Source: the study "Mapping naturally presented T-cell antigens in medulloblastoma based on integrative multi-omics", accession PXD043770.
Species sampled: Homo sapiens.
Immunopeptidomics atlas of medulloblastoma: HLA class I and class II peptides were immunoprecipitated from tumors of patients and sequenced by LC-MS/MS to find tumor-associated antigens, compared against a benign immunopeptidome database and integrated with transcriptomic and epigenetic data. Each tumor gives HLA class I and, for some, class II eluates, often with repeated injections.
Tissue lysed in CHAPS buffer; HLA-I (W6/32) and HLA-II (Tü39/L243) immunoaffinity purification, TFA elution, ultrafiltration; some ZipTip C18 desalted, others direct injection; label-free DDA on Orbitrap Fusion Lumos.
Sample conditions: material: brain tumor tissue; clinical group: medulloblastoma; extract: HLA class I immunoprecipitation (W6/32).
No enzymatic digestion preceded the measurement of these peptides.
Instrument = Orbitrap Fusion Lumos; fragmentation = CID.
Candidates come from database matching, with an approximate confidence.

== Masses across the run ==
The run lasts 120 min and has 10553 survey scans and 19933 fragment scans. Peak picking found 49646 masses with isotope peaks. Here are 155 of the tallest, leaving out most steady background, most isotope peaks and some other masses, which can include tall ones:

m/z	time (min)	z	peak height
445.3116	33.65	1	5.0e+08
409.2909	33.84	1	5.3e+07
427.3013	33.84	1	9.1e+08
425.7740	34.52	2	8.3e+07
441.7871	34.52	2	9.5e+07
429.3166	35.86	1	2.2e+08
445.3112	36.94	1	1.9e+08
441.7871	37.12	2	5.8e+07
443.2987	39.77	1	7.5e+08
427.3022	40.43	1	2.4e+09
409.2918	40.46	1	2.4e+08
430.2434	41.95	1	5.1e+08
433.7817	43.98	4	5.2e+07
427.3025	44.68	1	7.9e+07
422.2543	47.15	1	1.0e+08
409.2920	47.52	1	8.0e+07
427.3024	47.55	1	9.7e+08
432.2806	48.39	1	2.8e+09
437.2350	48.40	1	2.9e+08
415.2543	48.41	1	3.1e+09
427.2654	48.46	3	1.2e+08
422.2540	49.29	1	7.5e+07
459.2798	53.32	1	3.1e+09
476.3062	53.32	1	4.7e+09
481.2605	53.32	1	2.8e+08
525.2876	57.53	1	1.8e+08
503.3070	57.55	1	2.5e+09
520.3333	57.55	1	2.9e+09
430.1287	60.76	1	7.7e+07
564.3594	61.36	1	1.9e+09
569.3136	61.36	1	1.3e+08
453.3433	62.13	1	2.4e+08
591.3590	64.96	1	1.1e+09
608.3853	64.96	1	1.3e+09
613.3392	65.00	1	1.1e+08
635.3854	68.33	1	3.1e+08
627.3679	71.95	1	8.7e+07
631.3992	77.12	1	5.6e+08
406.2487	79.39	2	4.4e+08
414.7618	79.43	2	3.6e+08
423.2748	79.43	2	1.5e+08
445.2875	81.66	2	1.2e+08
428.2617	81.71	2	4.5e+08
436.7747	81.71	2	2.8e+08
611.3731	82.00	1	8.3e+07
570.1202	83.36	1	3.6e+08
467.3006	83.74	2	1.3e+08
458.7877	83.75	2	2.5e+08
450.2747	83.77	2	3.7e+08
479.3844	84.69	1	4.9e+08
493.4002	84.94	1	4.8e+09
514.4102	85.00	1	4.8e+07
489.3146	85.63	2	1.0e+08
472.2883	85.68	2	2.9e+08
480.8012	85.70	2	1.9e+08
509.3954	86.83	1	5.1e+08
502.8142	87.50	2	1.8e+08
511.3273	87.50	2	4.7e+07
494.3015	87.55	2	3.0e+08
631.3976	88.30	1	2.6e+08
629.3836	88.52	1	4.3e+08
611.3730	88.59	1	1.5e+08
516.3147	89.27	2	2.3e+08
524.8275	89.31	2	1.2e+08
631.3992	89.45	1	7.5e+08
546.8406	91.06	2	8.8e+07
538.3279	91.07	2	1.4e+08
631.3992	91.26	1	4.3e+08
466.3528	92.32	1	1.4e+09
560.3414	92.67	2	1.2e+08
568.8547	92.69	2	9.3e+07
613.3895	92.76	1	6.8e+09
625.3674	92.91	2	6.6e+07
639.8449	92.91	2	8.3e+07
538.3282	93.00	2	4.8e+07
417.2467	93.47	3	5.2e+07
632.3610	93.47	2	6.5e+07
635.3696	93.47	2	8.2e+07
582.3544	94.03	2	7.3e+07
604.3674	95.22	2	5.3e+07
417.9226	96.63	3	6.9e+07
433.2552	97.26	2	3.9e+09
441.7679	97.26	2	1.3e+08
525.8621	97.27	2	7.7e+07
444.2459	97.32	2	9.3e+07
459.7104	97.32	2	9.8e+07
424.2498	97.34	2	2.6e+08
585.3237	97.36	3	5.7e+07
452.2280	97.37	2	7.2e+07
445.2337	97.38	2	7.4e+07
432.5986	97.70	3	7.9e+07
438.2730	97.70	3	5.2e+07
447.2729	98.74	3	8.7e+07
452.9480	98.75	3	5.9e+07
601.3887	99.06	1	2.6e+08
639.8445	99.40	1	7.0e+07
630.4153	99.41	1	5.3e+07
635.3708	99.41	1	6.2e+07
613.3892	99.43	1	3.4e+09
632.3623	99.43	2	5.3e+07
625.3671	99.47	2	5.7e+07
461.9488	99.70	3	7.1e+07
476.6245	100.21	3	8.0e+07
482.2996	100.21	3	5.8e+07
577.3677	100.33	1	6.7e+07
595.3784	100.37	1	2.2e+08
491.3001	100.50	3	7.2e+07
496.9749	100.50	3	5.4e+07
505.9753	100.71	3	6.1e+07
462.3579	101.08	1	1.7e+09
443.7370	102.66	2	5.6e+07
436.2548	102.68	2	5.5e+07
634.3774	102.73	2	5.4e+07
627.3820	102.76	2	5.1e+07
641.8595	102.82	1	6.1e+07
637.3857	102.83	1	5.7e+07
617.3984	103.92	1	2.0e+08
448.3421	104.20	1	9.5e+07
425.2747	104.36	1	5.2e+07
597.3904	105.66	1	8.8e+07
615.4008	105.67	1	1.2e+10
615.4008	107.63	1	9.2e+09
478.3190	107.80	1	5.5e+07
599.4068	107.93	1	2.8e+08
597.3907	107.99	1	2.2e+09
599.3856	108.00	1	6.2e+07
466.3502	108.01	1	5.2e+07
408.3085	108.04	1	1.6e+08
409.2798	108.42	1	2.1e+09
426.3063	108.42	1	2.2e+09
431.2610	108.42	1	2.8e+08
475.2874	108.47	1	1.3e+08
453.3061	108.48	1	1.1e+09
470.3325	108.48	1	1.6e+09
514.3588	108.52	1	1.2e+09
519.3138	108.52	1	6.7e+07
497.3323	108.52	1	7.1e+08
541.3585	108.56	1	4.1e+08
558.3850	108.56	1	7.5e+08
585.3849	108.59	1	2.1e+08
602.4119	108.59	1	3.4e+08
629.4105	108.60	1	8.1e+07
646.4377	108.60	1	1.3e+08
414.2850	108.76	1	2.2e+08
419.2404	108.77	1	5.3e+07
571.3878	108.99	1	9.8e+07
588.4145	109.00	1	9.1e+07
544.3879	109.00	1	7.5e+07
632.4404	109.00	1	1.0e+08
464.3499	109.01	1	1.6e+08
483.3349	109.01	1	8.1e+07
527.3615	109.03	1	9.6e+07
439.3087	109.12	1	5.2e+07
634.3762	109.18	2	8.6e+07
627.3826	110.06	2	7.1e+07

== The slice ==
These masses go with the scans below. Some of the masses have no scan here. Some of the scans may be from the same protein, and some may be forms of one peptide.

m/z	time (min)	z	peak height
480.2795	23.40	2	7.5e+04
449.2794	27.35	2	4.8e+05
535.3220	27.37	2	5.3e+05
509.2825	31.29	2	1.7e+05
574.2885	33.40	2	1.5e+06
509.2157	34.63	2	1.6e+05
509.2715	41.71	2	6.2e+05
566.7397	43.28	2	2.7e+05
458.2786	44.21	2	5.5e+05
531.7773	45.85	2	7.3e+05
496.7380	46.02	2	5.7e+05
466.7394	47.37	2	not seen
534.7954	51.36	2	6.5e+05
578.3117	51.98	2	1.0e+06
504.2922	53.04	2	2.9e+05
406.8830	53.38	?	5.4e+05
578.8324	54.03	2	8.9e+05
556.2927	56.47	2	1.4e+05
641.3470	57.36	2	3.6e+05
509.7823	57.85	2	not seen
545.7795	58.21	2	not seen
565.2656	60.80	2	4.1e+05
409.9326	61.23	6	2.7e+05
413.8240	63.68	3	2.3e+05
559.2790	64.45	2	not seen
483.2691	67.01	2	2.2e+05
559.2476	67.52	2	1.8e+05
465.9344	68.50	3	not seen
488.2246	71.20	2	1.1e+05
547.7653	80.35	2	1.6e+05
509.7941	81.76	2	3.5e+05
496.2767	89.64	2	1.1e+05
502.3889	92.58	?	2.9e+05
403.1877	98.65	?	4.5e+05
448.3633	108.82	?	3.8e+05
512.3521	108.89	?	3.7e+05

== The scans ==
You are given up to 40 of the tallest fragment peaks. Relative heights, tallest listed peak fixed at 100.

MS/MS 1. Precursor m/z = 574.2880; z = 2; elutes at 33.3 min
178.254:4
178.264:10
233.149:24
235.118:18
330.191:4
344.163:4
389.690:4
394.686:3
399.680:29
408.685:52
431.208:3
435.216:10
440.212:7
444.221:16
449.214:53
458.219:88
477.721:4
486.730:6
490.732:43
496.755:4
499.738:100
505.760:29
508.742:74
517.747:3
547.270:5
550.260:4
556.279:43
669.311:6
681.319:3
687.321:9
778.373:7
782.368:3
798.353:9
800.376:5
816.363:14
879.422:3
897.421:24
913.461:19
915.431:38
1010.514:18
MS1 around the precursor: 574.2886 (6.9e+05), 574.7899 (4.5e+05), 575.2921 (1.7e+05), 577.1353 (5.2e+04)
Putative IDs:
* HPLHEWICL: 98%
From: Nebulin (NEB, P20929)
Explained peaks:
m/z 235.118: b2
m/z 330.191: b3-H2O
m/z 496.755: y8-H2O++
m/z 499.738: b8-H2O++
m/z 505.760: y8++
m/z 508.742: b8++
m/z 782.368: b6-H2O
m/z 800.376: b6
m/z 913.461: b7
m/z 1010.514: y8

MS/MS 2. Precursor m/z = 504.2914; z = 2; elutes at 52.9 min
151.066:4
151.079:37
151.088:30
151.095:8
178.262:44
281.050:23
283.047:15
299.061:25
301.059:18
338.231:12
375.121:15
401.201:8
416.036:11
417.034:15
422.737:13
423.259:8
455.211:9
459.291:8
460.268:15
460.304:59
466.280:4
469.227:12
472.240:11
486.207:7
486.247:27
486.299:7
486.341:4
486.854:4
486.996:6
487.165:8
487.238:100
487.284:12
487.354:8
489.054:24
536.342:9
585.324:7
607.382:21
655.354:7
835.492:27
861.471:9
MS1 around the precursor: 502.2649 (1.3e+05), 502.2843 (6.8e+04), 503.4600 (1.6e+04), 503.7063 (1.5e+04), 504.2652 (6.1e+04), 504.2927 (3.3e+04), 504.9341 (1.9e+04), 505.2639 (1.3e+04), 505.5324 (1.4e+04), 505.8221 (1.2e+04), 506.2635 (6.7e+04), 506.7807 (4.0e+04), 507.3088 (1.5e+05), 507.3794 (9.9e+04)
Putative IDs:
* ATDLALYIK: 99%
From: cGMP-specific 3',5'-cyclic phosphodiesterase (PDE5A, O76074)
Explained peaks:
m/z 401.201: b4
m/z 423.259: y3
m/z 472.240: b5
m/z 536.342: y4
m/z 585.324: b6
m/z 607.382: y5
m/z 835.492: y7
m/z 861.471: b8

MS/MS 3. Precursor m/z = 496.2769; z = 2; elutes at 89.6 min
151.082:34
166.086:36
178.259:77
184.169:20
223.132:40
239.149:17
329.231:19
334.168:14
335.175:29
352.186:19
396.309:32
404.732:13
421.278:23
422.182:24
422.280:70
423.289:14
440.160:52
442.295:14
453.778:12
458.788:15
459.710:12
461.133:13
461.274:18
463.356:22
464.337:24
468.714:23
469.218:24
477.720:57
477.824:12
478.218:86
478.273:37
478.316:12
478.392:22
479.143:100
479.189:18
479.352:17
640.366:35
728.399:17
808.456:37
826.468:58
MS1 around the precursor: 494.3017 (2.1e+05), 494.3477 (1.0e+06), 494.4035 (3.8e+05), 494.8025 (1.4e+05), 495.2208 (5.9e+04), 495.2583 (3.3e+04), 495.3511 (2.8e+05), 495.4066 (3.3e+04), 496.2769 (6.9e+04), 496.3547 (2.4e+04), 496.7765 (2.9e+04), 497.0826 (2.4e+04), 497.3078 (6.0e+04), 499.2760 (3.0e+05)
Putative IDs:
* NAILDLSVF: 90%
From: RNA-binding protein 43 (RBM43, Q6ZSC3)
Explained peaks:
m/z 166.086: y1
m/z 352.186: y3
m/z 640.366: b6
m/z 808.456: b8-H2O
m/z 826.468: b8

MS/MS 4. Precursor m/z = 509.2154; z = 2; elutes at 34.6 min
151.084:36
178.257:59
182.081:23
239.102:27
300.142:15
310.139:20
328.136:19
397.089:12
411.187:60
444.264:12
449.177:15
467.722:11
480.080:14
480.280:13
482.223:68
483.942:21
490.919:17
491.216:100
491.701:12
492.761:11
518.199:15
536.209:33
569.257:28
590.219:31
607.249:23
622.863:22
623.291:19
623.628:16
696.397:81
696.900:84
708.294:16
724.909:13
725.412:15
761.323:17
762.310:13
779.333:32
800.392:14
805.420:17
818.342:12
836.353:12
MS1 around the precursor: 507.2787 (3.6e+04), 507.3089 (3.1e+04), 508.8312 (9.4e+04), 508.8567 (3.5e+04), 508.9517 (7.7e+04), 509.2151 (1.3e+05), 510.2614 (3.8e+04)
Putative IDs:
* GYGGNSATAGY: 99%
From: Interleukin enhancer-binding factor 3 (ILF3, Q12906)
Explained peaks:
m/z 182.081: y1
m/z 239.102: y2
m/z 310.139: y3
m/z 411.187: y4
m/z 449.177: b5
m/z 482.223: y5
m/z 518.199: b6-H2O
m/z 536.209: b6
m/z 569.257: y6
m/z 590.219: b7-NH3
m/z 607.249: b7
m/z 708.294: b8
m/z 761.323: b9-H2O
m/z 762.310: b9-NH3
m/z 779.333: b9
m/z 818.342: b10-H2O
m/z 836.353: b10

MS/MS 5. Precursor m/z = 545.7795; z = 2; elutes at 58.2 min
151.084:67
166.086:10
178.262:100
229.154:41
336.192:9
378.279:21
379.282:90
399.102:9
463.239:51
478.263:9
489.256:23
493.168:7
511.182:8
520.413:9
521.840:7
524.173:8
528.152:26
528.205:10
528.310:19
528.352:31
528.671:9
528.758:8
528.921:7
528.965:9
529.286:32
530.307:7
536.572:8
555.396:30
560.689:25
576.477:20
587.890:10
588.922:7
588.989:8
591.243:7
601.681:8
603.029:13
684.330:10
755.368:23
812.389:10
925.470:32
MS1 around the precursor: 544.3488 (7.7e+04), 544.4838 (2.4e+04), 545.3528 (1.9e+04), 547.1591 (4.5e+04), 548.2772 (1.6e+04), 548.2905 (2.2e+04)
Putative IDs:
* (ac)-AEGKAGGAAGLF: 99%
From: Bridging integrator 2 (BIN2, Q9UBW5)
Explained peaks:
m/z 166.086: y1
m/z 336.192: y3
m/z 463.239: b11++
m/z 478.263: y5
m/z 489.256: y11++
m/z 684.330: b8
m/z 755.368: b9
m/z 812.389: b10
m/z 925.470: b11

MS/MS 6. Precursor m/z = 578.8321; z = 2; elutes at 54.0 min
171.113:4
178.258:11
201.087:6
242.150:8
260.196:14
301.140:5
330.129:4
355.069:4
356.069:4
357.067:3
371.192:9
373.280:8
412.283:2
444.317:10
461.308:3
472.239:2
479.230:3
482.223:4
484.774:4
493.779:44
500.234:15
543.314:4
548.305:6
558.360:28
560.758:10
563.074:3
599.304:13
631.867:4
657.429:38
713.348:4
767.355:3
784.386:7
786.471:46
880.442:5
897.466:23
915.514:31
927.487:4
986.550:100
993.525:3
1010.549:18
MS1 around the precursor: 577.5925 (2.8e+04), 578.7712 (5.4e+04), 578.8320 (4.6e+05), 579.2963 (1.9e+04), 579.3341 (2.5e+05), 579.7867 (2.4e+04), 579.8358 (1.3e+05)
Putative IDs:
* AVAEEVNAILK: 99%
From: Receptor-type tyrosine-protein phosphatase N2 (PTPRN2, Q92932) (or a close relative)
Explained peaks:
m/z 171.113: b2
m/z 201.087: int(AE)
m/z 242.150: b3
m/z 260.196: y2
m/z 330.129: int(AEE)
m/z 371.192: b4
m/z 373.280: y3
m/z 444.317: y4
m/z 472.239: a5
m/z 482.223: b5-H2O
m/z 484.774: y9-H2O++
m/z 493.779: y9++
m/z 500.234: b5
m/z 543.314: y10++
m/z 558.360: y5
m/z 599.304: b6
m/z 657.429: y6
m/z 713.348: b7
m/z 767.355: b8-NH3
m/z 784.386: b8
m/z 786.471: y7
m/z 880.442: b9-NH3
m/z 897.466: b9
m/z 915.514: y8
m/z 986.550: y9
m/z 993.525: b10-NH3
m/z 1010.549: b10

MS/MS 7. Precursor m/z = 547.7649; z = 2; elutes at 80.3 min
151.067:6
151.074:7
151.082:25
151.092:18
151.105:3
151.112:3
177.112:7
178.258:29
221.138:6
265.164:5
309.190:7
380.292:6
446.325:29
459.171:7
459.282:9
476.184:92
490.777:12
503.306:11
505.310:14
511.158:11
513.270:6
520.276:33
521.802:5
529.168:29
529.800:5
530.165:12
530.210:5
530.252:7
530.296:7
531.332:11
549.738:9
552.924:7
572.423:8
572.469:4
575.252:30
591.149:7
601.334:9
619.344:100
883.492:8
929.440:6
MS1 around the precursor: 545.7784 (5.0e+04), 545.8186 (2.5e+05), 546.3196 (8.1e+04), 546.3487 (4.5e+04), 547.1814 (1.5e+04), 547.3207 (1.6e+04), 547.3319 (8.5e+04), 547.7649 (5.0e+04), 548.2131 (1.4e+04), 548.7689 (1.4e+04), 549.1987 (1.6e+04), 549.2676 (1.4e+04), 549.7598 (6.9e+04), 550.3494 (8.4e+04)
Putative IDs:
* SYVGLVYM(ox)F: 90%
From: Transmembrane protein 104 (TMEM104, Q8NE00)
Explained peaks:
m/z 476.184: y3
m/z 520.276: b5
m/z 575.252: y4
m/z 601.334: b6-H2O
m/z 619.344: b6
m/z 929.440: b8

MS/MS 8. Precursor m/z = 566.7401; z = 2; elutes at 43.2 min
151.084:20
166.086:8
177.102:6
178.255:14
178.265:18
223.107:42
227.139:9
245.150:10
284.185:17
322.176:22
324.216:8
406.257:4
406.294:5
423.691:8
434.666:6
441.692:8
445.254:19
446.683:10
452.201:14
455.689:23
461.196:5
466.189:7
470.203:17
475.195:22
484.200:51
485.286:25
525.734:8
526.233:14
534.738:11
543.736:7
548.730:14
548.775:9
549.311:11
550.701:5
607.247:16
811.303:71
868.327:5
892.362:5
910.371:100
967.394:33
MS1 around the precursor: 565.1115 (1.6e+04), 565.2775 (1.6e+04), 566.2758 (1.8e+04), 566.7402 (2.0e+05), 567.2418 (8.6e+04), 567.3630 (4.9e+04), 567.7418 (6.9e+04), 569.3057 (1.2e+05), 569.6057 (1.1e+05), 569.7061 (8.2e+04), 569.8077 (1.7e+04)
Putative IDs:
* GDRYDGM(ox)VGF: 90%
From: Heterogeneous nuclear ribonucleoprotein K (HNRNPK, P61978)
Explained peaks:
m/z 166.086: y1
m/z 223.107: y2
m/z 322.176: y3
m/z 446.683: b8-H2O++
m/z 455.689: b8++
m/z 475.195: b4-NH3
m/z 484.200: b9++
m/z 526.233: y5
m/z 534.738: parent-CH4SO++
m/z 607.247: b5
m/z 811.303: b7
m/z 892.362: b8-H2O
m/z 910.371: b8
m/z 967.394: b9

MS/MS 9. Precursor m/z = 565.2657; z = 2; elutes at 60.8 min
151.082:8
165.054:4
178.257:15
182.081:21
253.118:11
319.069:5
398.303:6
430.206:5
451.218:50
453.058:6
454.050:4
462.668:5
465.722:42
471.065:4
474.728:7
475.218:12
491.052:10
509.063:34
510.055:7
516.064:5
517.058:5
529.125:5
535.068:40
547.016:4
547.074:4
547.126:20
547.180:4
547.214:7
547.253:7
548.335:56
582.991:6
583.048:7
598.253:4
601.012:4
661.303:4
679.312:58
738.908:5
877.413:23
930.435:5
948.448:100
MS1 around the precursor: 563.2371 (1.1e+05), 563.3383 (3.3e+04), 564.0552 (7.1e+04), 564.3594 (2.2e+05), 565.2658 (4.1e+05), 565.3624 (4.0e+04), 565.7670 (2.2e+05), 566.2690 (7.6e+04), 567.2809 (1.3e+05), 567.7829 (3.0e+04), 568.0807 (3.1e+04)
Putative IDs:
* LPFSSM(ox)PTAY: 90%
From: Myocyte-specific enhancer factor 2D (MEF2D, Q14814)
Explained peaks:
m/z 182.081: y1
m/z 253.118: y2
m/z 451.218: y4
m/z 598.253: y5
m/z 661.303: b6-H2O
m/z 679.312: b6
m/z 877.413: b8
m/z 930.435: b9-H2O
m/z 948.448: b9

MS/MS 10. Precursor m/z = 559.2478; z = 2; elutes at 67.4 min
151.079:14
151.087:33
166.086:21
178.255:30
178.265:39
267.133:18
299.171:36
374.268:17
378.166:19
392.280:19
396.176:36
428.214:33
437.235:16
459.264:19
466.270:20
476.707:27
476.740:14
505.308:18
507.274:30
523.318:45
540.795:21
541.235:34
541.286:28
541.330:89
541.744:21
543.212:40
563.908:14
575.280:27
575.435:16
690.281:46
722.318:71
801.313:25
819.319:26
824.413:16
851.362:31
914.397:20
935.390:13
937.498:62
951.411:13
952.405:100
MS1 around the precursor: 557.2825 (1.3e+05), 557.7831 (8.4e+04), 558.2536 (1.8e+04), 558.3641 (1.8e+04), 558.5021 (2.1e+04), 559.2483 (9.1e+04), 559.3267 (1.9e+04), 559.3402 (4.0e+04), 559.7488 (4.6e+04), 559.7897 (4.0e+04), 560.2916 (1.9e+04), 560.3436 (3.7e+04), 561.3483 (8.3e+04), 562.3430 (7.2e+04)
Putative IDs:
* NAIEFM(ox)ETF: 99%
From: Tandem C2 domains nuclear protein (TC2N, Q8N9U0)
Explained peaks:
m/z 166.086: y1
m/z 267.133: y2
m/z 299.171: b3
m/z 378.166: y3-H2O
m/z 396.176: y3
m/z 428.214: b4
m/z 543.212: y4
m/z 575.280: b5
m/z 690.281: y5
m/z 722.318: b6
m/z 801.313: y6-H2O
m/z 819.319: y6
m/z 851.362: b7
m/z 914.397: y7-H2O
m/z 952.405: b8

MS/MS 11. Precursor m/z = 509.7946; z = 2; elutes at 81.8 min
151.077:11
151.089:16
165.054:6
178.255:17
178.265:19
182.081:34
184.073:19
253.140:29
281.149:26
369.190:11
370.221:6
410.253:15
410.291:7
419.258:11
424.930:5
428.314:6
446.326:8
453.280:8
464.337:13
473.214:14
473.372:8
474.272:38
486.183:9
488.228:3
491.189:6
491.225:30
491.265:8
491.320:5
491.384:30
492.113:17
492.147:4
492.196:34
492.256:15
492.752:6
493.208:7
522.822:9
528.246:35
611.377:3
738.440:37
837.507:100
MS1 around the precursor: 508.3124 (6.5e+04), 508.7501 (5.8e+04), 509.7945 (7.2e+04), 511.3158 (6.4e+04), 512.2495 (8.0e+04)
Putative IDs:
* IVVTDPLVY: 90%
From: Trace amine-associated receptor 8 (TAAR8, Q969N4)
Explained peaks:
m/z 182.081: y1
m/z 281.149: y2
m/z 738.440: b7
m/z 837.507: b8

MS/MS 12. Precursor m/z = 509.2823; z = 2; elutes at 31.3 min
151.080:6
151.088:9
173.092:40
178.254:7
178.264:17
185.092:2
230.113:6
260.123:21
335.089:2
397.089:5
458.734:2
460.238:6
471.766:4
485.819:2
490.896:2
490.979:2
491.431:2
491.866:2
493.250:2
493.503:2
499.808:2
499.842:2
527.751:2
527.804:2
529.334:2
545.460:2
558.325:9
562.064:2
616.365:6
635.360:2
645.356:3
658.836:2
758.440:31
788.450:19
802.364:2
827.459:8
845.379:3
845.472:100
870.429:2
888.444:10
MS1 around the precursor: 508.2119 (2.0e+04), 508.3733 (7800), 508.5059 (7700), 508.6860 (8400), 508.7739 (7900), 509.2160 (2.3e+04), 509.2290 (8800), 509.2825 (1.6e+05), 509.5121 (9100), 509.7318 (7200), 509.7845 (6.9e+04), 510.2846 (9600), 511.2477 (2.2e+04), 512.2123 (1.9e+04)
Putative IDs:
* TQKSLSLSPG: 99%
From: Immunoglobulin gamma-1 heavy chain (P0DOX5)
Explained peaks:
m/z 173.092: y2
m/z 185.092: int(SP)
m/z 230.113: b2
m/z 260.123: y3
m/z 460.238: y5
m/z 471.766: b9++
m/z 558.325: b5
m/z 645.356: b6
m/z 758.440: b7
m/z 788.450: y8
m/z 827.459: b8-H2O
m/z 845.472: b8

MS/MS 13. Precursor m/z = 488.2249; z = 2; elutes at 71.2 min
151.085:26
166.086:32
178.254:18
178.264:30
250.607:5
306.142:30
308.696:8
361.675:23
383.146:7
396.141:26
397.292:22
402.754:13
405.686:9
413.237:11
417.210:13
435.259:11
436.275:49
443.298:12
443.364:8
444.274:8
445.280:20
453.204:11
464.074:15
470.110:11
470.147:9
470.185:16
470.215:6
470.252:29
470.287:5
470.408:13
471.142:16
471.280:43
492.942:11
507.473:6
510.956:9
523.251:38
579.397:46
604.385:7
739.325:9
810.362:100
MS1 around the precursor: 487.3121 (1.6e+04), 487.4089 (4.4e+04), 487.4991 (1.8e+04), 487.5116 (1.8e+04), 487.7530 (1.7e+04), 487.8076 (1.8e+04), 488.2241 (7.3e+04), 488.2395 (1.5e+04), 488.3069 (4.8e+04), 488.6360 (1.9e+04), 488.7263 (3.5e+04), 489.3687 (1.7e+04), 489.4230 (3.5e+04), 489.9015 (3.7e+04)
Putative IDs:
* (pyro)-QPTNVSEAF: 90%
From: Zinc finger and BTB domain-containing protein 34 (ZBTB34, Q8NCN2)
Explained peaks:
m/z 166.086: y1
m/z 523.251: b5
m/z 739.325: b7
m/z 810.362: b8

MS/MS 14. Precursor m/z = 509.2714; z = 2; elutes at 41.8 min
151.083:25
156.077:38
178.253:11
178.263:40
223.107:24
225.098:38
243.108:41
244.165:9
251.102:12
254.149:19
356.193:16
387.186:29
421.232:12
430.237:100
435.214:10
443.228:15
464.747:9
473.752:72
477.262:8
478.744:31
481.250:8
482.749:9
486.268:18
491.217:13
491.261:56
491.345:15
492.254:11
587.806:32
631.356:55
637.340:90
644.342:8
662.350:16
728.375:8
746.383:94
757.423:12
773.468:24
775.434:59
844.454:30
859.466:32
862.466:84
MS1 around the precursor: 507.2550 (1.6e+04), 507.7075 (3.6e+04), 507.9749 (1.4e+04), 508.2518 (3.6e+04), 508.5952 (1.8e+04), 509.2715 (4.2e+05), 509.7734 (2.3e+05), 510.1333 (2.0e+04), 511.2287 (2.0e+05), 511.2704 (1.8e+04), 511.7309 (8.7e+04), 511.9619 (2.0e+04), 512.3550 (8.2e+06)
Putative IDs:
* ASLDKFLSH: 99%
From: Hemoglobin subunit theta-1 (HBQ1, P09105) (or a close relative)
Explained peaks:
m/z 156.077: y1
m/z 225.098: y2-H2O
m/z 243.108: y2
m/z 244.165: a3
m/z 254.149: b3-H2O
m/z 356.193: y3
m/z 387.186: b4
m/z 421.232: y7-H2O++
m/z 430.237: y7++
m/z 464.747: y8-H2O++
m/z 473.752: y8++
m/z 631.356: y5
m/z 644.342: b6-H2O
m/z 662.350: b6
m/z 728.375: y6-H2O
m/z 746.383: y6
m/z 757.423: b7-H2O
m/z 775.434: b7
m/z 844.454: b8-H2O
m/z 859.466: y7
m/z 862.466: b8

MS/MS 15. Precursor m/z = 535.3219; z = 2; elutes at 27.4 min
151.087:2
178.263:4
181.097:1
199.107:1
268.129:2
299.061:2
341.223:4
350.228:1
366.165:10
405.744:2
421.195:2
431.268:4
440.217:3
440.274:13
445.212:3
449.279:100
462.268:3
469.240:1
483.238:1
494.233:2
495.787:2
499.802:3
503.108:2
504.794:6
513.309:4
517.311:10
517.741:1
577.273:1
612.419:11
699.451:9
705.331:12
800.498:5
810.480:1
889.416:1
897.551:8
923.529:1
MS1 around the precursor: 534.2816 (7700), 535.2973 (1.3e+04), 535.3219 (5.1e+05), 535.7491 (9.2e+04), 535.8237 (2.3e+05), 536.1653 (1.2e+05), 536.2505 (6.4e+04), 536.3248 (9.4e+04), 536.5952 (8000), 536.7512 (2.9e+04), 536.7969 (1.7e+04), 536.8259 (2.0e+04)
Putative IDs:
* ATPTSPIRVK: 99%
From: Filamin-A (FLNA, P21333)
Explained peaks:
m/z 181.097: int(TP-H2O)
m/z 199.107: int(TP)
m/z 341.223: y6-H2O++
m/z 350.228: y6++
m/z 440.217: b5-H2O
m/z 440.274: y8-H2O++
m/z 449.279: y8++
m/z 462.268: b9++
m/z 499.802: y9++
m/z 612.419: y5
m/z 699.451: y6
m/z 800.498: y7
m/z 897.551: y8
m/z 923.529: b9
Likely interfering peptide: NPHEVQPSY (2+), giving y3 366.165, b5 577.273, b6 705.331, b8 889.416

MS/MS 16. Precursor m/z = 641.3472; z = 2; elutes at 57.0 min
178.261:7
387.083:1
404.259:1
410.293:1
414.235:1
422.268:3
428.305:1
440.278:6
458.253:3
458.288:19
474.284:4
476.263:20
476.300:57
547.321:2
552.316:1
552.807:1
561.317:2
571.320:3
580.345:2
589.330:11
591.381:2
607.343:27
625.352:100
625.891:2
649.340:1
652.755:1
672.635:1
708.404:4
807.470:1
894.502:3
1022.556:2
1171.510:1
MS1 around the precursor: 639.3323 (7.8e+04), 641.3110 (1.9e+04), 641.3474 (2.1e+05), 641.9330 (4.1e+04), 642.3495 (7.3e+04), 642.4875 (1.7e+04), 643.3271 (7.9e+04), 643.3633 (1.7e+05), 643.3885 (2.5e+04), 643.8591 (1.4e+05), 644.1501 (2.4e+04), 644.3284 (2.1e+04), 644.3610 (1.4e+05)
Putative IDs: unknown

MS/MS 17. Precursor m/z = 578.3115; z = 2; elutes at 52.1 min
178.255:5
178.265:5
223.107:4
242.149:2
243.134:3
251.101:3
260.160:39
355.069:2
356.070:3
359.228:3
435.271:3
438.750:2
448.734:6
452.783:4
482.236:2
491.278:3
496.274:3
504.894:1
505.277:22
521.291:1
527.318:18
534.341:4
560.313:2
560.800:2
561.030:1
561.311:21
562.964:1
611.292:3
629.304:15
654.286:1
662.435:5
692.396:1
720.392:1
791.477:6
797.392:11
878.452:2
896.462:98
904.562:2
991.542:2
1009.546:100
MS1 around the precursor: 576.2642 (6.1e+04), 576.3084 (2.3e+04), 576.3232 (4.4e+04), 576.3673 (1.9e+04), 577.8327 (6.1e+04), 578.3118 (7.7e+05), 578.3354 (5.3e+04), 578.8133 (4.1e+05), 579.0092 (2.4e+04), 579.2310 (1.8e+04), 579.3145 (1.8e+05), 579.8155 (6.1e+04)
Putative IDs:
* SGVHTFPAVLQ: 99%
From: Immunoglobulin gamma-1 heavy chain (P0DOX5) (or a close relative)
Explained peaks:
m/z 242.149: y2-H2O
m/z 243.134: y2-NH3
m/z 260.160: y2
m/z 359.228: y3
m/z 448.734: b9++
m/z 482.236: b5
m/z 496.274: b10-H2O++
m/z 505.277: b10++
m/z 527.318: y5
m/z 611.292: b6-H2O
m/z 629.304: b6
m/z 797.392: b8
m/z 878.452: b9-H2O
m/z 896.462: b9
m/z 991.542: b10-H2O
m/z 1009.546: b10
Likely interfering peptide: SYIEKVRFL (2+), giving b2 251.101, y3 435.271, y4 534.341, y5 662.435, b6 720.392, y6 791.477, y7 904.562

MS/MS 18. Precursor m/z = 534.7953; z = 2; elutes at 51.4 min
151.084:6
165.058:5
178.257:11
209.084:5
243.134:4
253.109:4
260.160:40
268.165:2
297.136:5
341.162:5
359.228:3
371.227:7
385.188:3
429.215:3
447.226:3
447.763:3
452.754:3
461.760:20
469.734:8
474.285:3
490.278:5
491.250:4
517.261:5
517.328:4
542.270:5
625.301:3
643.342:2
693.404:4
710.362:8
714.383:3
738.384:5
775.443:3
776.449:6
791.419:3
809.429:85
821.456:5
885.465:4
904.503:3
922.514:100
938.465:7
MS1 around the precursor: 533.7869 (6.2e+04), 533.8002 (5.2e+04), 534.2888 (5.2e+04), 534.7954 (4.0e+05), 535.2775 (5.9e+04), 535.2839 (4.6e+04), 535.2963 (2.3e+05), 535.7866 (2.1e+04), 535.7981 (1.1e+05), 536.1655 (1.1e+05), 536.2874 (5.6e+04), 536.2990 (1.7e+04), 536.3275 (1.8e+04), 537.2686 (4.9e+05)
Relative to scan 17, the neutral mass is about 87.03 Da lighter. Recurring here: scan 17's y2 and y3. Moved by the same mass, divided by the ion's charge: that scan's b6 to 542.270 (b5 here), b8 to 710.362 (b7 here), b9 to 809.429 (b8 here), b10 to 922.514 (b9 here), b10++ to 461.760 (b9++ here).
Putative IDs:
* GVHTFPAVLQ: 99%
From: Immunoglobulin gamma-1 heavy chain (P0DOX5) (or a close relative)
Explained peaks:
m/z 243.134: y2-NH3
m/z 260.160: y2
m/z 268.165: int(PAV)
m/z 359.228: y3
m/z 452.754: b9-H2O++
m/z 461.760: b9++
m/z 542.270: b5
m/z 710.362: b7
m/z 791.419: b8-H2O
m/z 809.429: b8
m/z 904.503: b9-H2O
m/z 922.514: b9

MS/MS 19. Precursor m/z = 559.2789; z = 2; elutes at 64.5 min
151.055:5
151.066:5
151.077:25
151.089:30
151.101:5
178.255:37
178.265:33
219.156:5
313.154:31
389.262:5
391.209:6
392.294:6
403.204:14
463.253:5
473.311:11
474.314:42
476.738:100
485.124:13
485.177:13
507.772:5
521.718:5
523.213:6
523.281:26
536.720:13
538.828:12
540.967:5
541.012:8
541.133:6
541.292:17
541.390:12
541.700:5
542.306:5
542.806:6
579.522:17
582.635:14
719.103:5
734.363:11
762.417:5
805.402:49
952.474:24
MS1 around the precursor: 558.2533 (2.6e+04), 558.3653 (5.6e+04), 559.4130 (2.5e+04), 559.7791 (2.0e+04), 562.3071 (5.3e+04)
Putative IDs:
* RYAPM(ox)VAFF: 99%
From: Multimerin-1 (MMRN1, Q13201)
Explained peaks:
m/z 313.154: y2
m/z 391.209: b3
m/z 403.204: b7++
m/z 476.738: b8++
m/z 734.363: b6
m/z 805.402: b7
m/z 952.474: b8

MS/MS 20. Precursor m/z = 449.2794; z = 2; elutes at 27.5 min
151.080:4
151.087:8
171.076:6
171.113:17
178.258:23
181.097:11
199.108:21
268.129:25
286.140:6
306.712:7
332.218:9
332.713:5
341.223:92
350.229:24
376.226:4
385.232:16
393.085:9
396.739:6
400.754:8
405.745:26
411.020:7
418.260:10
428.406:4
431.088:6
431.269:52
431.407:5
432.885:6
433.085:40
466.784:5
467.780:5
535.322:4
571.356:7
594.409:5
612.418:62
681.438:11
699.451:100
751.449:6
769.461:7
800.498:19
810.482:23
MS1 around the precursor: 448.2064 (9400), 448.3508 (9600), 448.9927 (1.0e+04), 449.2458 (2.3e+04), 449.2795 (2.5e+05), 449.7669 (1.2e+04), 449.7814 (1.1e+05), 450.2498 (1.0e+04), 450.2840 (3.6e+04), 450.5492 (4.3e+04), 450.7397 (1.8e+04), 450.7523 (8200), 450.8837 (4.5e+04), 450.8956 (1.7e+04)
Compared with scan 15, the neutral mass is about 172.09 Da lighter. Shared peaks include that scan's y5, y6, y6++ and y7. Shifted by that mass, divided by the ion's charge: scan 15's b9 to 751.449 (b7 here), b9++ to 376.226 (b7++ here).
Putative IDs:
* PTSPIRVK: 99%
From: Filamin-A (FLNA, P21333)
Explained peaks:
m/z 171.113: a2
m/z 181.097: b2-H2O
m/z 199.108: b2
m/z 268.129: b3-H2O
m/z 286.140: b3
m/z 306.712: y5++
m/z 341.223: y6-H2O++
m/z 350.229: y6++
m/z 376.226: b7++
m/z 400.754: y7++
m/z 612.418: y5
m/z 681.438: y6-H2O
m/z 699.451: y6
m/z 751.449: b7
m/z 800.498: y7

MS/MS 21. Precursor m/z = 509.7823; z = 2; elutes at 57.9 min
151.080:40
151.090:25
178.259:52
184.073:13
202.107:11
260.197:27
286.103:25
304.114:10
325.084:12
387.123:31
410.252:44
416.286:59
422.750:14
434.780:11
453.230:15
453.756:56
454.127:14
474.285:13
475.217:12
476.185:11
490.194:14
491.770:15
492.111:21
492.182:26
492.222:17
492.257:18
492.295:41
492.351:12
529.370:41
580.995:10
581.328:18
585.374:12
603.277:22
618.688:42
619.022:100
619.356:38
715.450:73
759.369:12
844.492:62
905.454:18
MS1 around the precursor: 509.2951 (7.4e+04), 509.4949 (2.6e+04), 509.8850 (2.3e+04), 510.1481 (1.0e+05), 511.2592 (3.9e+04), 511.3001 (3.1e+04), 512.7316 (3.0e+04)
Putative IDs:
* SSEWLGVLK: 99%
From: Mediator of RNA polymerase II transcription subunit 12-like protein (MED12L, Q86YW9)
Explained peaks:
m/z 260.197: y2
m/z 286.103: b3-H2O
m/z 304.114: b3
m/z 416.286: y4
m/z 422.750: y7++
m/z 490.194: b4
m/z 529.370: y5
m/z 603.277: b5
m/z 715.450: y6
m/z 759.369: b7
m/z 844.492: y7

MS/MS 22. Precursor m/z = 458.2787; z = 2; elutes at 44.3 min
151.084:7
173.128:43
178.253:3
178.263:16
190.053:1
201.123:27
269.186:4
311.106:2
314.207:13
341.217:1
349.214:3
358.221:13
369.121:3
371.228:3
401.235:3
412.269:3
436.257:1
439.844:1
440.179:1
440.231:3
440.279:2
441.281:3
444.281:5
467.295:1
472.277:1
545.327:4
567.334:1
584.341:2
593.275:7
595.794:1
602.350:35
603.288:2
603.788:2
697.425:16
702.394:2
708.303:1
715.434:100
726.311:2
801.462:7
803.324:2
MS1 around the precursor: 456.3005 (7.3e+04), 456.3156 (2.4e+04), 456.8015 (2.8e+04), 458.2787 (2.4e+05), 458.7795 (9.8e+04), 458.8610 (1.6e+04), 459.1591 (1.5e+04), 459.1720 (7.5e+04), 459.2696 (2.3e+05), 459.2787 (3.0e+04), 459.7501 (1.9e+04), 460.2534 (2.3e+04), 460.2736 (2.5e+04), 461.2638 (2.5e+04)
Putative IDs:
* SILGTPLSK: 99%
From: Myotubularin-related protein 10 (MTMR10, Q9NXD2)
Explained peaks:
m/z 173.128: a2
m/z 201.123: b2
m/z 314.207: b3
m/z 349.214: y7-H2O++
m/z 358.221: y7++
m/z 371.228: b4
m/z 444.281: y4
m/z 472.277: b5
m/z 545.327: y5
m/z 584.341: y6-H2O
m/z 602.350: y6
m/z 697.425: y7-H2O
m/z 715.434: y7

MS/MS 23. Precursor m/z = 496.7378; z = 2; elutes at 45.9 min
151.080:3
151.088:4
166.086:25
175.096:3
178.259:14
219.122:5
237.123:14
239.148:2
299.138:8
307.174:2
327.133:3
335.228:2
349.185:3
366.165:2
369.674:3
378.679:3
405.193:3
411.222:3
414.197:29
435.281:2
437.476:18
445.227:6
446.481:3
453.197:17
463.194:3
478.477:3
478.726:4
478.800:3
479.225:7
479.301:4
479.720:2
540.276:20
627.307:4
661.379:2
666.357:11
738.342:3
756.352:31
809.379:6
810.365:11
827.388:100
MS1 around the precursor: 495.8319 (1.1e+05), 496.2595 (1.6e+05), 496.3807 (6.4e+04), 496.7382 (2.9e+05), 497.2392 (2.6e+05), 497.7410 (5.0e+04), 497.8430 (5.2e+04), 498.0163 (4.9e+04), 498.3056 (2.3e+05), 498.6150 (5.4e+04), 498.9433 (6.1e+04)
Compared with scan 13, the neutral mass is about 17.03 Da heavier. Recurring here: scan 13's y1. Shifted by that mass: that scan's b5 to 540.276, b7 to 756.352, b8 to 827.388.
Putative IDs:
* QPTNVSEAF: 99%
From: Zinc finger and BTB domain-containing protein 34 (ZBTB34, Q8NCN2)
Explained peaks:
m/z 166.086: y1
m/z 237.123: y2
m/z 366.165: y3
m/z 453.197: y4
m/z 540.276: b5
m/z 627.307: b6
m/z 738.342: b7-H2O
m/z 756.352: b7
m/z 809.379: b8-H2O
m/z 810.365: b8-NH3
m/z 827.388: b8

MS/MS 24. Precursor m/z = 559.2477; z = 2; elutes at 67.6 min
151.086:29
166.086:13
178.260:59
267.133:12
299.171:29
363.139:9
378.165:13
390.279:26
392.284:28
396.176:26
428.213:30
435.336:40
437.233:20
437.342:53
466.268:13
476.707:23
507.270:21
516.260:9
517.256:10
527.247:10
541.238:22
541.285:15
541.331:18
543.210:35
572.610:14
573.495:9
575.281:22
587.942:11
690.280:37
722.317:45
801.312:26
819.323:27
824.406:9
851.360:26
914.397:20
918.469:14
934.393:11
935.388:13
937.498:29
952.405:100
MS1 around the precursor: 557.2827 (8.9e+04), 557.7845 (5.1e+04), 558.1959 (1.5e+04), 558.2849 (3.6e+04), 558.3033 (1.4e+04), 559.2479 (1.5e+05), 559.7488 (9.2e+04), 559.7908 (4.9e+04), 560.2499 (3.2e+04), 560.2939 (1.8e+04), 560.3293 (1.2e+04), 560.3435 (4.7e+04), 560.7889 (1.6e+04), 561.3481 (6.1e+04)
The same precursor as scan 10 and at about the same time. The peaks in common include scan 10's b7, b8, y1, y2, y3, y4, y5 and y6.
Putative IDs:
* NAIEFM(ox)ETF: 99%
From: Tandem C2 domains nuclear protein (TC2N, Q8N9U0)
Explained peaks:
m/z 166.086: y1
m/z 267.133: y2
m/z 299.171: b3
m/z 378.165: y3-H2O
m/z 396.176: y3
m/z 428.213: b4
m/z 527.247: parent-CH4SO++
m/z 543.210: y4
m/z 575.281: b5
m/z 690.280: y5
m/z 722.317: b6
m/z 801.312: y6-H2O
m/z 819.323: y6
m/z 851.360: b7
m/z 914.397: y7-H2O
m/z 934.393: b8-H2O
m/z 935.388: b8-NH3
m/z 952.405: b8

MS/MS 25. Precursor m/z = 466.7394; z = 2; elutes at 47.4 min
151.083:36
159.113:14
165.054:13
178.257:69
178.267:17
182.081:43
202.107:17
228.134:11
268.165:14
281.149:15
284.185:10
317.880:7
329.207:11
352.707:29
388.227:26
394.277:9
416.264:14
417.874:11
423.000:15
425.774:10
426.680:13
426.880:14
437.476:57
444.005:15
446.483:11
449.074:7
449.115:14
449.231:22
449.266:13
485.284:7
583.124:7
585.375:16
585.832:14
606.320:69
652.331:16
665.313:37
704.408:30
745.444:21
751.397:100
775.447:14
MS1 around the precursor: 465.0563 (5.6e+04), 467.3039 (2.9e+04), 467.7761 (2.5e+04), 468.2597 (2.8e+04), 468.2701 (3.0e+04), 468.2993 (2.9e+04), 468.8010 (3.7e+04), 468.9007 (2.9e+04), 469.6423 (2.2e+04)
Putative IDs:
* APVPTGEVY: 90%
From: Calnexin (CANX, P27824)
Explained peaks:
m/z 182.081: y1
m/z 268.165: b3
m/z 281.149: y2
m/z 652.331: b7
m/z 665.313: y6
m/z 751.397: b8

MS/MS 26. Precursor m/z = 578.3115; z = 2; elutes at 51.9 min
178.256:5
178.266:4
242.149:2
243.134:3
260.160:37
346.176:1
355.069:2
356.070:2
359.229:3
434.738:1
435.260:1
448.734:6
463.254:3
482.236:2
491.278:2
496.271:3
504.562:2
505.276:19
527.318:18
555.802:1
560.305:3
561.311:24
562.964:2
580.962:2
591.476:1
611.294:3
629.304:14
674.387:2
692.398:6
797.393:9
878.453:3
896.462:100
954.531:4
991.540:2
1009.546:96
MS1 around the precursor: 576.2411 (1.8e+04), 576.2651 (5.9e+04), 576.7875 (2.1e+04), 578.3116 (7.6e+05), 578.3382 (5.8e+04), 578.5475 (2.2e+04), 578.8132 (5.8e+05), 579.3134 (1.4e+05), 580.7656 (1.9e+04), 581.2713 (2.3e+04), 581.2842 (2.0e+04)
Same precursor as scan 17 and at about the same time. Shared peaks include scan 17's b8, b9, b9++, b10, b10++, y2, y3 and y5.
Putative IDs:
* SGVHTFPAVLQ: 99%
From: Immunoglobulin gamma-1 heavy chain (P0DOX5) (or a close relative)
Explained peaks:
m/z 242.149: y2-H2O
m/z 243.134: y2-NH3
m/z 260.160: y2
m/z 346.176: int(TFP)
m/z 359.229: y3
m/z 448.734: b9++
m/z 482.236: b5
m/z 496.271: b10-H2O++
m/z 505.276: b10++
m/z 527.318: y5
m/z 611.294: b6-H2O
m/z 629.304: b6
m/z 674.387: y6
m/z 797.393: b8
m/z 878.453: b9-H2O
m/z 896.462: b9
m/z 991.540: b10-H2O
m/z 1009.546: b10

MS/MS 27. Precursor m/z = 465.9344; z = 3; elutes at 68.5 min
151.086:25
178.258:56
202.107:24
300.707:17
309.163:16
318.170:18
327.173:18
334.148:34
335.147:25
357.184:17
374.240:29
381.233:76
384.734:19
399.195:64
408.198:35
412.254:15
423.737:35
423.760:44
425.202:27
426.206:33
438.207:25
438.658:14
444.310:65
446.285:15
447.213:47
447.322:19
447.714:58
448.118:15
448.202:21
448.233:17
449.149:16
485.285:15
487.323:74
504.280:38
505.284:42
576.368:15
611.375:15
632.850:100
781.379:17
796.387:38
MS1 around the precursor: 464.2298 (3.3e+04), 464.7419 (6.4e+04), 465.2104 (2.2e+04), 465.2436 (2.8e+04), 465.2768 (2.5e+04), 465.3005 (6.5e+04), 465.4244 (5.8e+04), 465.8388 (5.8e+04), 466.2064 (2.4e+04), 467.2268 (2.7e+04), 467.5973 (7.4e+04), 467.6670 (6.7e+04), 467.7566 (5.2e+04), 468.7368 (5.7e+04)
Putative IDs:
* KYLDEFLLNKI: 90%
From: Unconventional myosin-IXb (MYO9B, Q13459)
Explained peaks:
m/z 300.707: y5++
m/z 374.240: y3
m/z 487.323: y4
m/z 632.850: b10++
m/z 796.387: b6

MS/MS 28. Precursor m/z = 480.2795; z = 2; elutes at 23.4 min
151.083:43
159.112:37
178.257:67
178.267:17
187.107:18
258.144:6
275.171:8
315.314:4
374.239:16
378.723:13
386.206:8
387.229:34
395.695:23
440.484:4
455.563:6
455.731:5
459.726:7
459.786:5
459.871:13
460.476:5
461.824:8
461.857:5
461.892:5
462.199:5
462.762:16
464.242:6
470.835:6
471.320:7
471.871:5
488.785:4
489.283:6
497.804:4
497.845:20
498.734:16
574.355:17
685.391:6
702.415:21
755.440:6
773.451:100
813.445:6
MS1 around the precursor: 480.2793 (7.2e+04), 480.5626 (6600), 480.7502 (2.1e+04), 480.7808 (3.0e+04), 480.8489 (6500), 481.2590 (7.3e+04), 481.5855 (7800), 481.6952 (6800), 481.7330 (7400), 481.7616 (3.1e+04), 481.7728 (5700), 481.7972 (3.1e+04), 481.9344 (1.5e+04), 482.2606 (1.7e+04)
Putative IDs:
* SVAQTVVQK: 99%
From: Plakophilin-2 (PKP2, Q99959)
Explained peaks:
m/z 159.112: a2
m/z 187.107: b2
m/z 258.144: b3
m/z 275.171: y2
m/z 374.239: y3
m/z 386.206: b4
m/z 387.229: y7++
m/z 574.355: y5
m/z 685.391: b7
m/z 702.415: y6
m/z 755.440: y7-H2O
m/z 773.451: y7
m/z 813.445: b8

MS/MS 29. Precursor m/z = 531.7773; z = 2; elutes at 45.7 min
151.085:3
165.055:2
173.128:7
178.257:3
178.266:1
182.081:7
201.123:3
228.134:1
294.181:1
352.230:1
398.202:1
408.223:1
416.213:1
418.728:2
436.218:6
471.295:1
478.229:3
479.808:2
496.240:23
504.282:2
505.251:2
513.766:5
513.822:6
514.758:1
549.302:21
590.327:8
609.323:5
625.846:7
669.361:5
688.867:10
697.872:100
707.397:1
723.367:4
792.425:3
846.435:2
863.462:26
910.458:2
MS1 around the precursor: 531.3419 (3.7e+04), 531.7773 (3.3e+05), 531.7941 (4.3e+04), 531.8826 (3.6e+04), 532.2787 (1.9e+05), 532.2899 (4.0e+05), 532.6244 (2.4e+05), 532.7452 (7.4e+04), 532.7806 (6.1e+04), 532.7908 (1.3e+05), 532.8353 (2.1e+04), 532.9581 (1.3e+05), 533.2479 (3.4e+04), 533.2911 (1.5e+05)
Putative IDs:
* EPLNIKDAY: 99%
From: cGMP-specific 3',5'-cyclic phosphodiesterase (PDE5A, O76074)
Explained peaks:
m/z 182.081: y1
m/z 418.728: y7++
m/z 436.218: b4-H2O
m/z 478.229: y4-H2O
m/z 496.240: y4
m/z 549.302: b5-H2O
m/z 609.323: y5
m/z 723.367: y6
m/z 792.425: b7-H2O
m/z 863.462: b8-H2O

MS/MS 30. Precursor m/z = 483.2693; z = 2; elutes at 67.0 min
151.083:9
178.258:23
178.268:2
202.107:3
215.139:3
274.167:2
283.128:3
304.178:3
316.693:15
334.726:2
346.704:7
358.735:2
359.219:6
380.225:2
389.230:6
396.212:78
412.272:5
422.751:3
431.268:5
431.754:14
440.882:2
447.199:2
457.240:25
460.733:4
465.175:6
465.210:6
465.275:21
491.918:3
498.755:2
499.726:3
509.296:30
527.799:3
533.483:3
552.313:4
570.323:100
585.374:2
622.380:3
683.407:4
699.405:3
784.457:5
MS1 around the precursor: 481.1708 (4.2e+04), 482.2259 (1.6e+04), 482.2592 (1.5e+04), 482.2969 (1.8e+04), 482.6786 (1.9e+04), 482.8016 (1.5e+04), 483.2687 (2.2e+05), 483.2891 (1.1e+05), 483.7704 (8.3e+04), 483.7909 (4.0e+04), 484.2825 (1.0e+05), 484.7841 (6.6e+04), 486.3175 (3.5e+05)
Putative IDs:
* SANALILTY: 90%
* AKQELITY: 5%
From: Ras-related protein Rab-30 (RAB30, Q15771)
Explained peaks for the leading candidate:
m/z 215.139: int(LT)
m/z 283.128: y2
m/z 396.212: y3
m/z 457.240: b5
m/z 509.296: y4
m/z 552.313: b6-H2O
m/z 570.323: b6
m/z 622.380: y5
m/z 683.407: b7
m/z 784.457: b8

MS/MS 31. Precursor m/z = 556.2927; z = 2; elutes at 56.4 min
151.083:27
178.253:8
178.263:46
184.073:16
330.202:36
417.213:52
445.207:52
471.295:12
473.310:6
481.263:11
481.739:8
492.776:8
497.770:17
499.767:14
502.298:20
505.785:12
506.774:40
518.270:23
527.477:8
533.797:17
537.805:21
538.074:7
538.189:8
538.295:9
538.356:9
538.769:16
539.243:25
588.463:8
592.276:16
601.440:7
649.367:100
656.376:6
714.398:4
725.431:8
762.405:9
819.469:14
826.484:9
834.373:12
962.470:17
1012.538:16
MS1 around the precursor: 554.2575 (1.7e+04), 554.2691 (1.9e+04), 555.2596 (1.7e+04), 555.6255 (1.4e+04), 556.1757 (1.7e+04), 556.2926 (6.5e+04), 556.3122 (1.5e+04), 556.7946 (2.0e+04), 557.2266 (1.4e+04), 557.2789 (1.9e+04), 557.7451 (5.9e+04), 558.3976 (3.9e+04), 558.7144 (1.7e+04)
Putative IDs:
* EYGIFNQKI: 90%
From: Glycogen phosphorylase, liver form (PYGL, P06737)
Explained peaks:
m/z 445.207: b4-H2O
m/z 481.739: b8-H2O++
m/z 502.298: y4
m/z 518.270: int(FNQK)
m/z 592.276: b5-H2O
m/z 649.367: y5
m/z 819.469: y7
m/z 834.373: b7-H2O
m/z 962.470: b8-H2O

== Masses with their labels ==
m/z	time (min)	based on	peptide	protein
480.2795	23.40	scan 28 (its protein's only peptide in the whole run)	SVAQTVVQK	PKP2 (rests on one peptide)
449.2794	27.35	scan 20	PTSPIRVK	FLNA
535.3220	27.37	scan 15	ATPTSPIRVK	FLNA
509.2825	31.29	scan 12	TQKSLSLSPG	Immunoglobulin gamma-1 heavy chain (P0DOX5)
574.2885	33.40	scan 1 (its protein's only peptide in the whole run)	HPLHEWICL	NEB (rests on one peptide)
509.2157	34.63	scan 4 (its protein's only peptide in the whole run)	GYGGNSATAGY	ILF3 (rests on one peptide)
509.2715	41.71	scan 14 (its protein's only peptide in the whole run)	ASLDKFLSH	HBQ1 (or a close relative) (rests on one peptide)
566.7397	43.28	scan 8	GDRYDGM(ox)VGF	HNRNPK
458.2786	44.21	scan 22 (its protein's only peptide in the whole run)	SILGTPLSK	MTMR10 (rests on one peptide)
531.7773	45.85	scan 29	EPLNIKDAY	PDE5A
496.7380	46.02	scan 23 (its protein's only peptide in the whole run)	QPTNVSEAF	ZBTB34 (rests on one peptide)
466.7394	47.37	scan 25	APVPTGEVY	CANX
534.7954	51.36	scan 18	GVHTFPAVLQ	Immunoglobulin gamma-1 heavy chain (P0DOX5) (or a close relative)
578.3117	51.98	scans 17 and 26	SGVHTFPAVLQ	Immunoglobulin gamma-1 heavy chain (P0DOX5) (or a close relative)
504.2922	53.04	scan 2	ATDLALYIK	PDE5A
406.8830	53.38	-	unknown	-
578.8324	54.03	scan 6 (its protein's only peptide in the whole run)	AVAEEVNAILK	PTPRN2 (or a close relative) (rests on one peptide)
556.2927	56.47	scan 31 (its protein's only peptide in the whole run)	EYGIFNQKI	PYGL (rests on one peptide)
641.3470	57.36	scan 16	unknown	-
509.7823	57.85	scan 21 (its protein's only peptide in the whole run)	SSEWLGVLK	MED12L (rests on one peptide)
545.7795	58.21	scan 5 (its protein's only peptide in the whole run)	(ac)-AEGKAGGAAGLF	BIN2 (rests on one peptide)
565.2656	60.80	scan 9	LPFSSM(ox)PTAY	MEF2D
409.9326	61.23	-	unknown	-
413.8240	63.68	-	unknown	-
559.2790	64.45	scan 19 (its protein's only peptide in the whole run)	RYAPM(ox)VAFF	MMRN1 (rests on one peptide)
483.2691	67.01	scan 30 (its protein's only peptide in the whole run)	SANALILTY	RAB30 (rests on one peptide)
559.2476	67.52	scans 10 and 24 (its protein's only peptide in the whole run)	NAIEFM(ox)ETF	TC2N (rests on one peptide)
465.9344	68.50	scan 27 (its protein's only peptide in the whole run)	KYLDEFLLNKI	MYO9B (rests on one peptide)
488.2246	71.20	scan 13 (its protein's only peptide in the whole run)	(pyro)-QPTNVSEAF	ZBTB34 (rests on one peptide)
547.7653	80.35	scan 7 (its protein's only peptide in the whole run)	SYVGLVYM(ox)F	TMEM104 (rests on one peptide)
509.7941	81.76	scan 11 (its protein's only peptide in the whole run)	IVVTDPLVY	TAAR8 (rests on one peptide)
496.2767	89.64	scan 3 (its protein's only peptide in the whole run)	NAILDLSVF	RBM43 (rests on one peptide)
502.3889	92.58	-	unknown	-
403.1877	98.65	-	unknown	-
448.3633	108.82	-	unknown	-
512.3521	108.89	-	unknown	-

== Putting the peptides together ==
- Scans 2 and 29: 2 peptides of cGMP-specific 3',5'-cyclic phosphodiesterase (PDE5A, O76074). These scans cover residues 238-246 and 722-730 of its 875 residues.
- Scans 12, 17, 18 and 26: 3 peptides of Immunoglobulin gamma-1 heavy chain (P0DOX5). These scans cover residues 167-177 and 439-448 of its 449 residues. 2 of the peptides could also come from a close relative.
- Scans 15 and 20: 2 peptides of Filamin-A (FLNA, P21333). These scans cover residues 856-865 of its 2647 residues.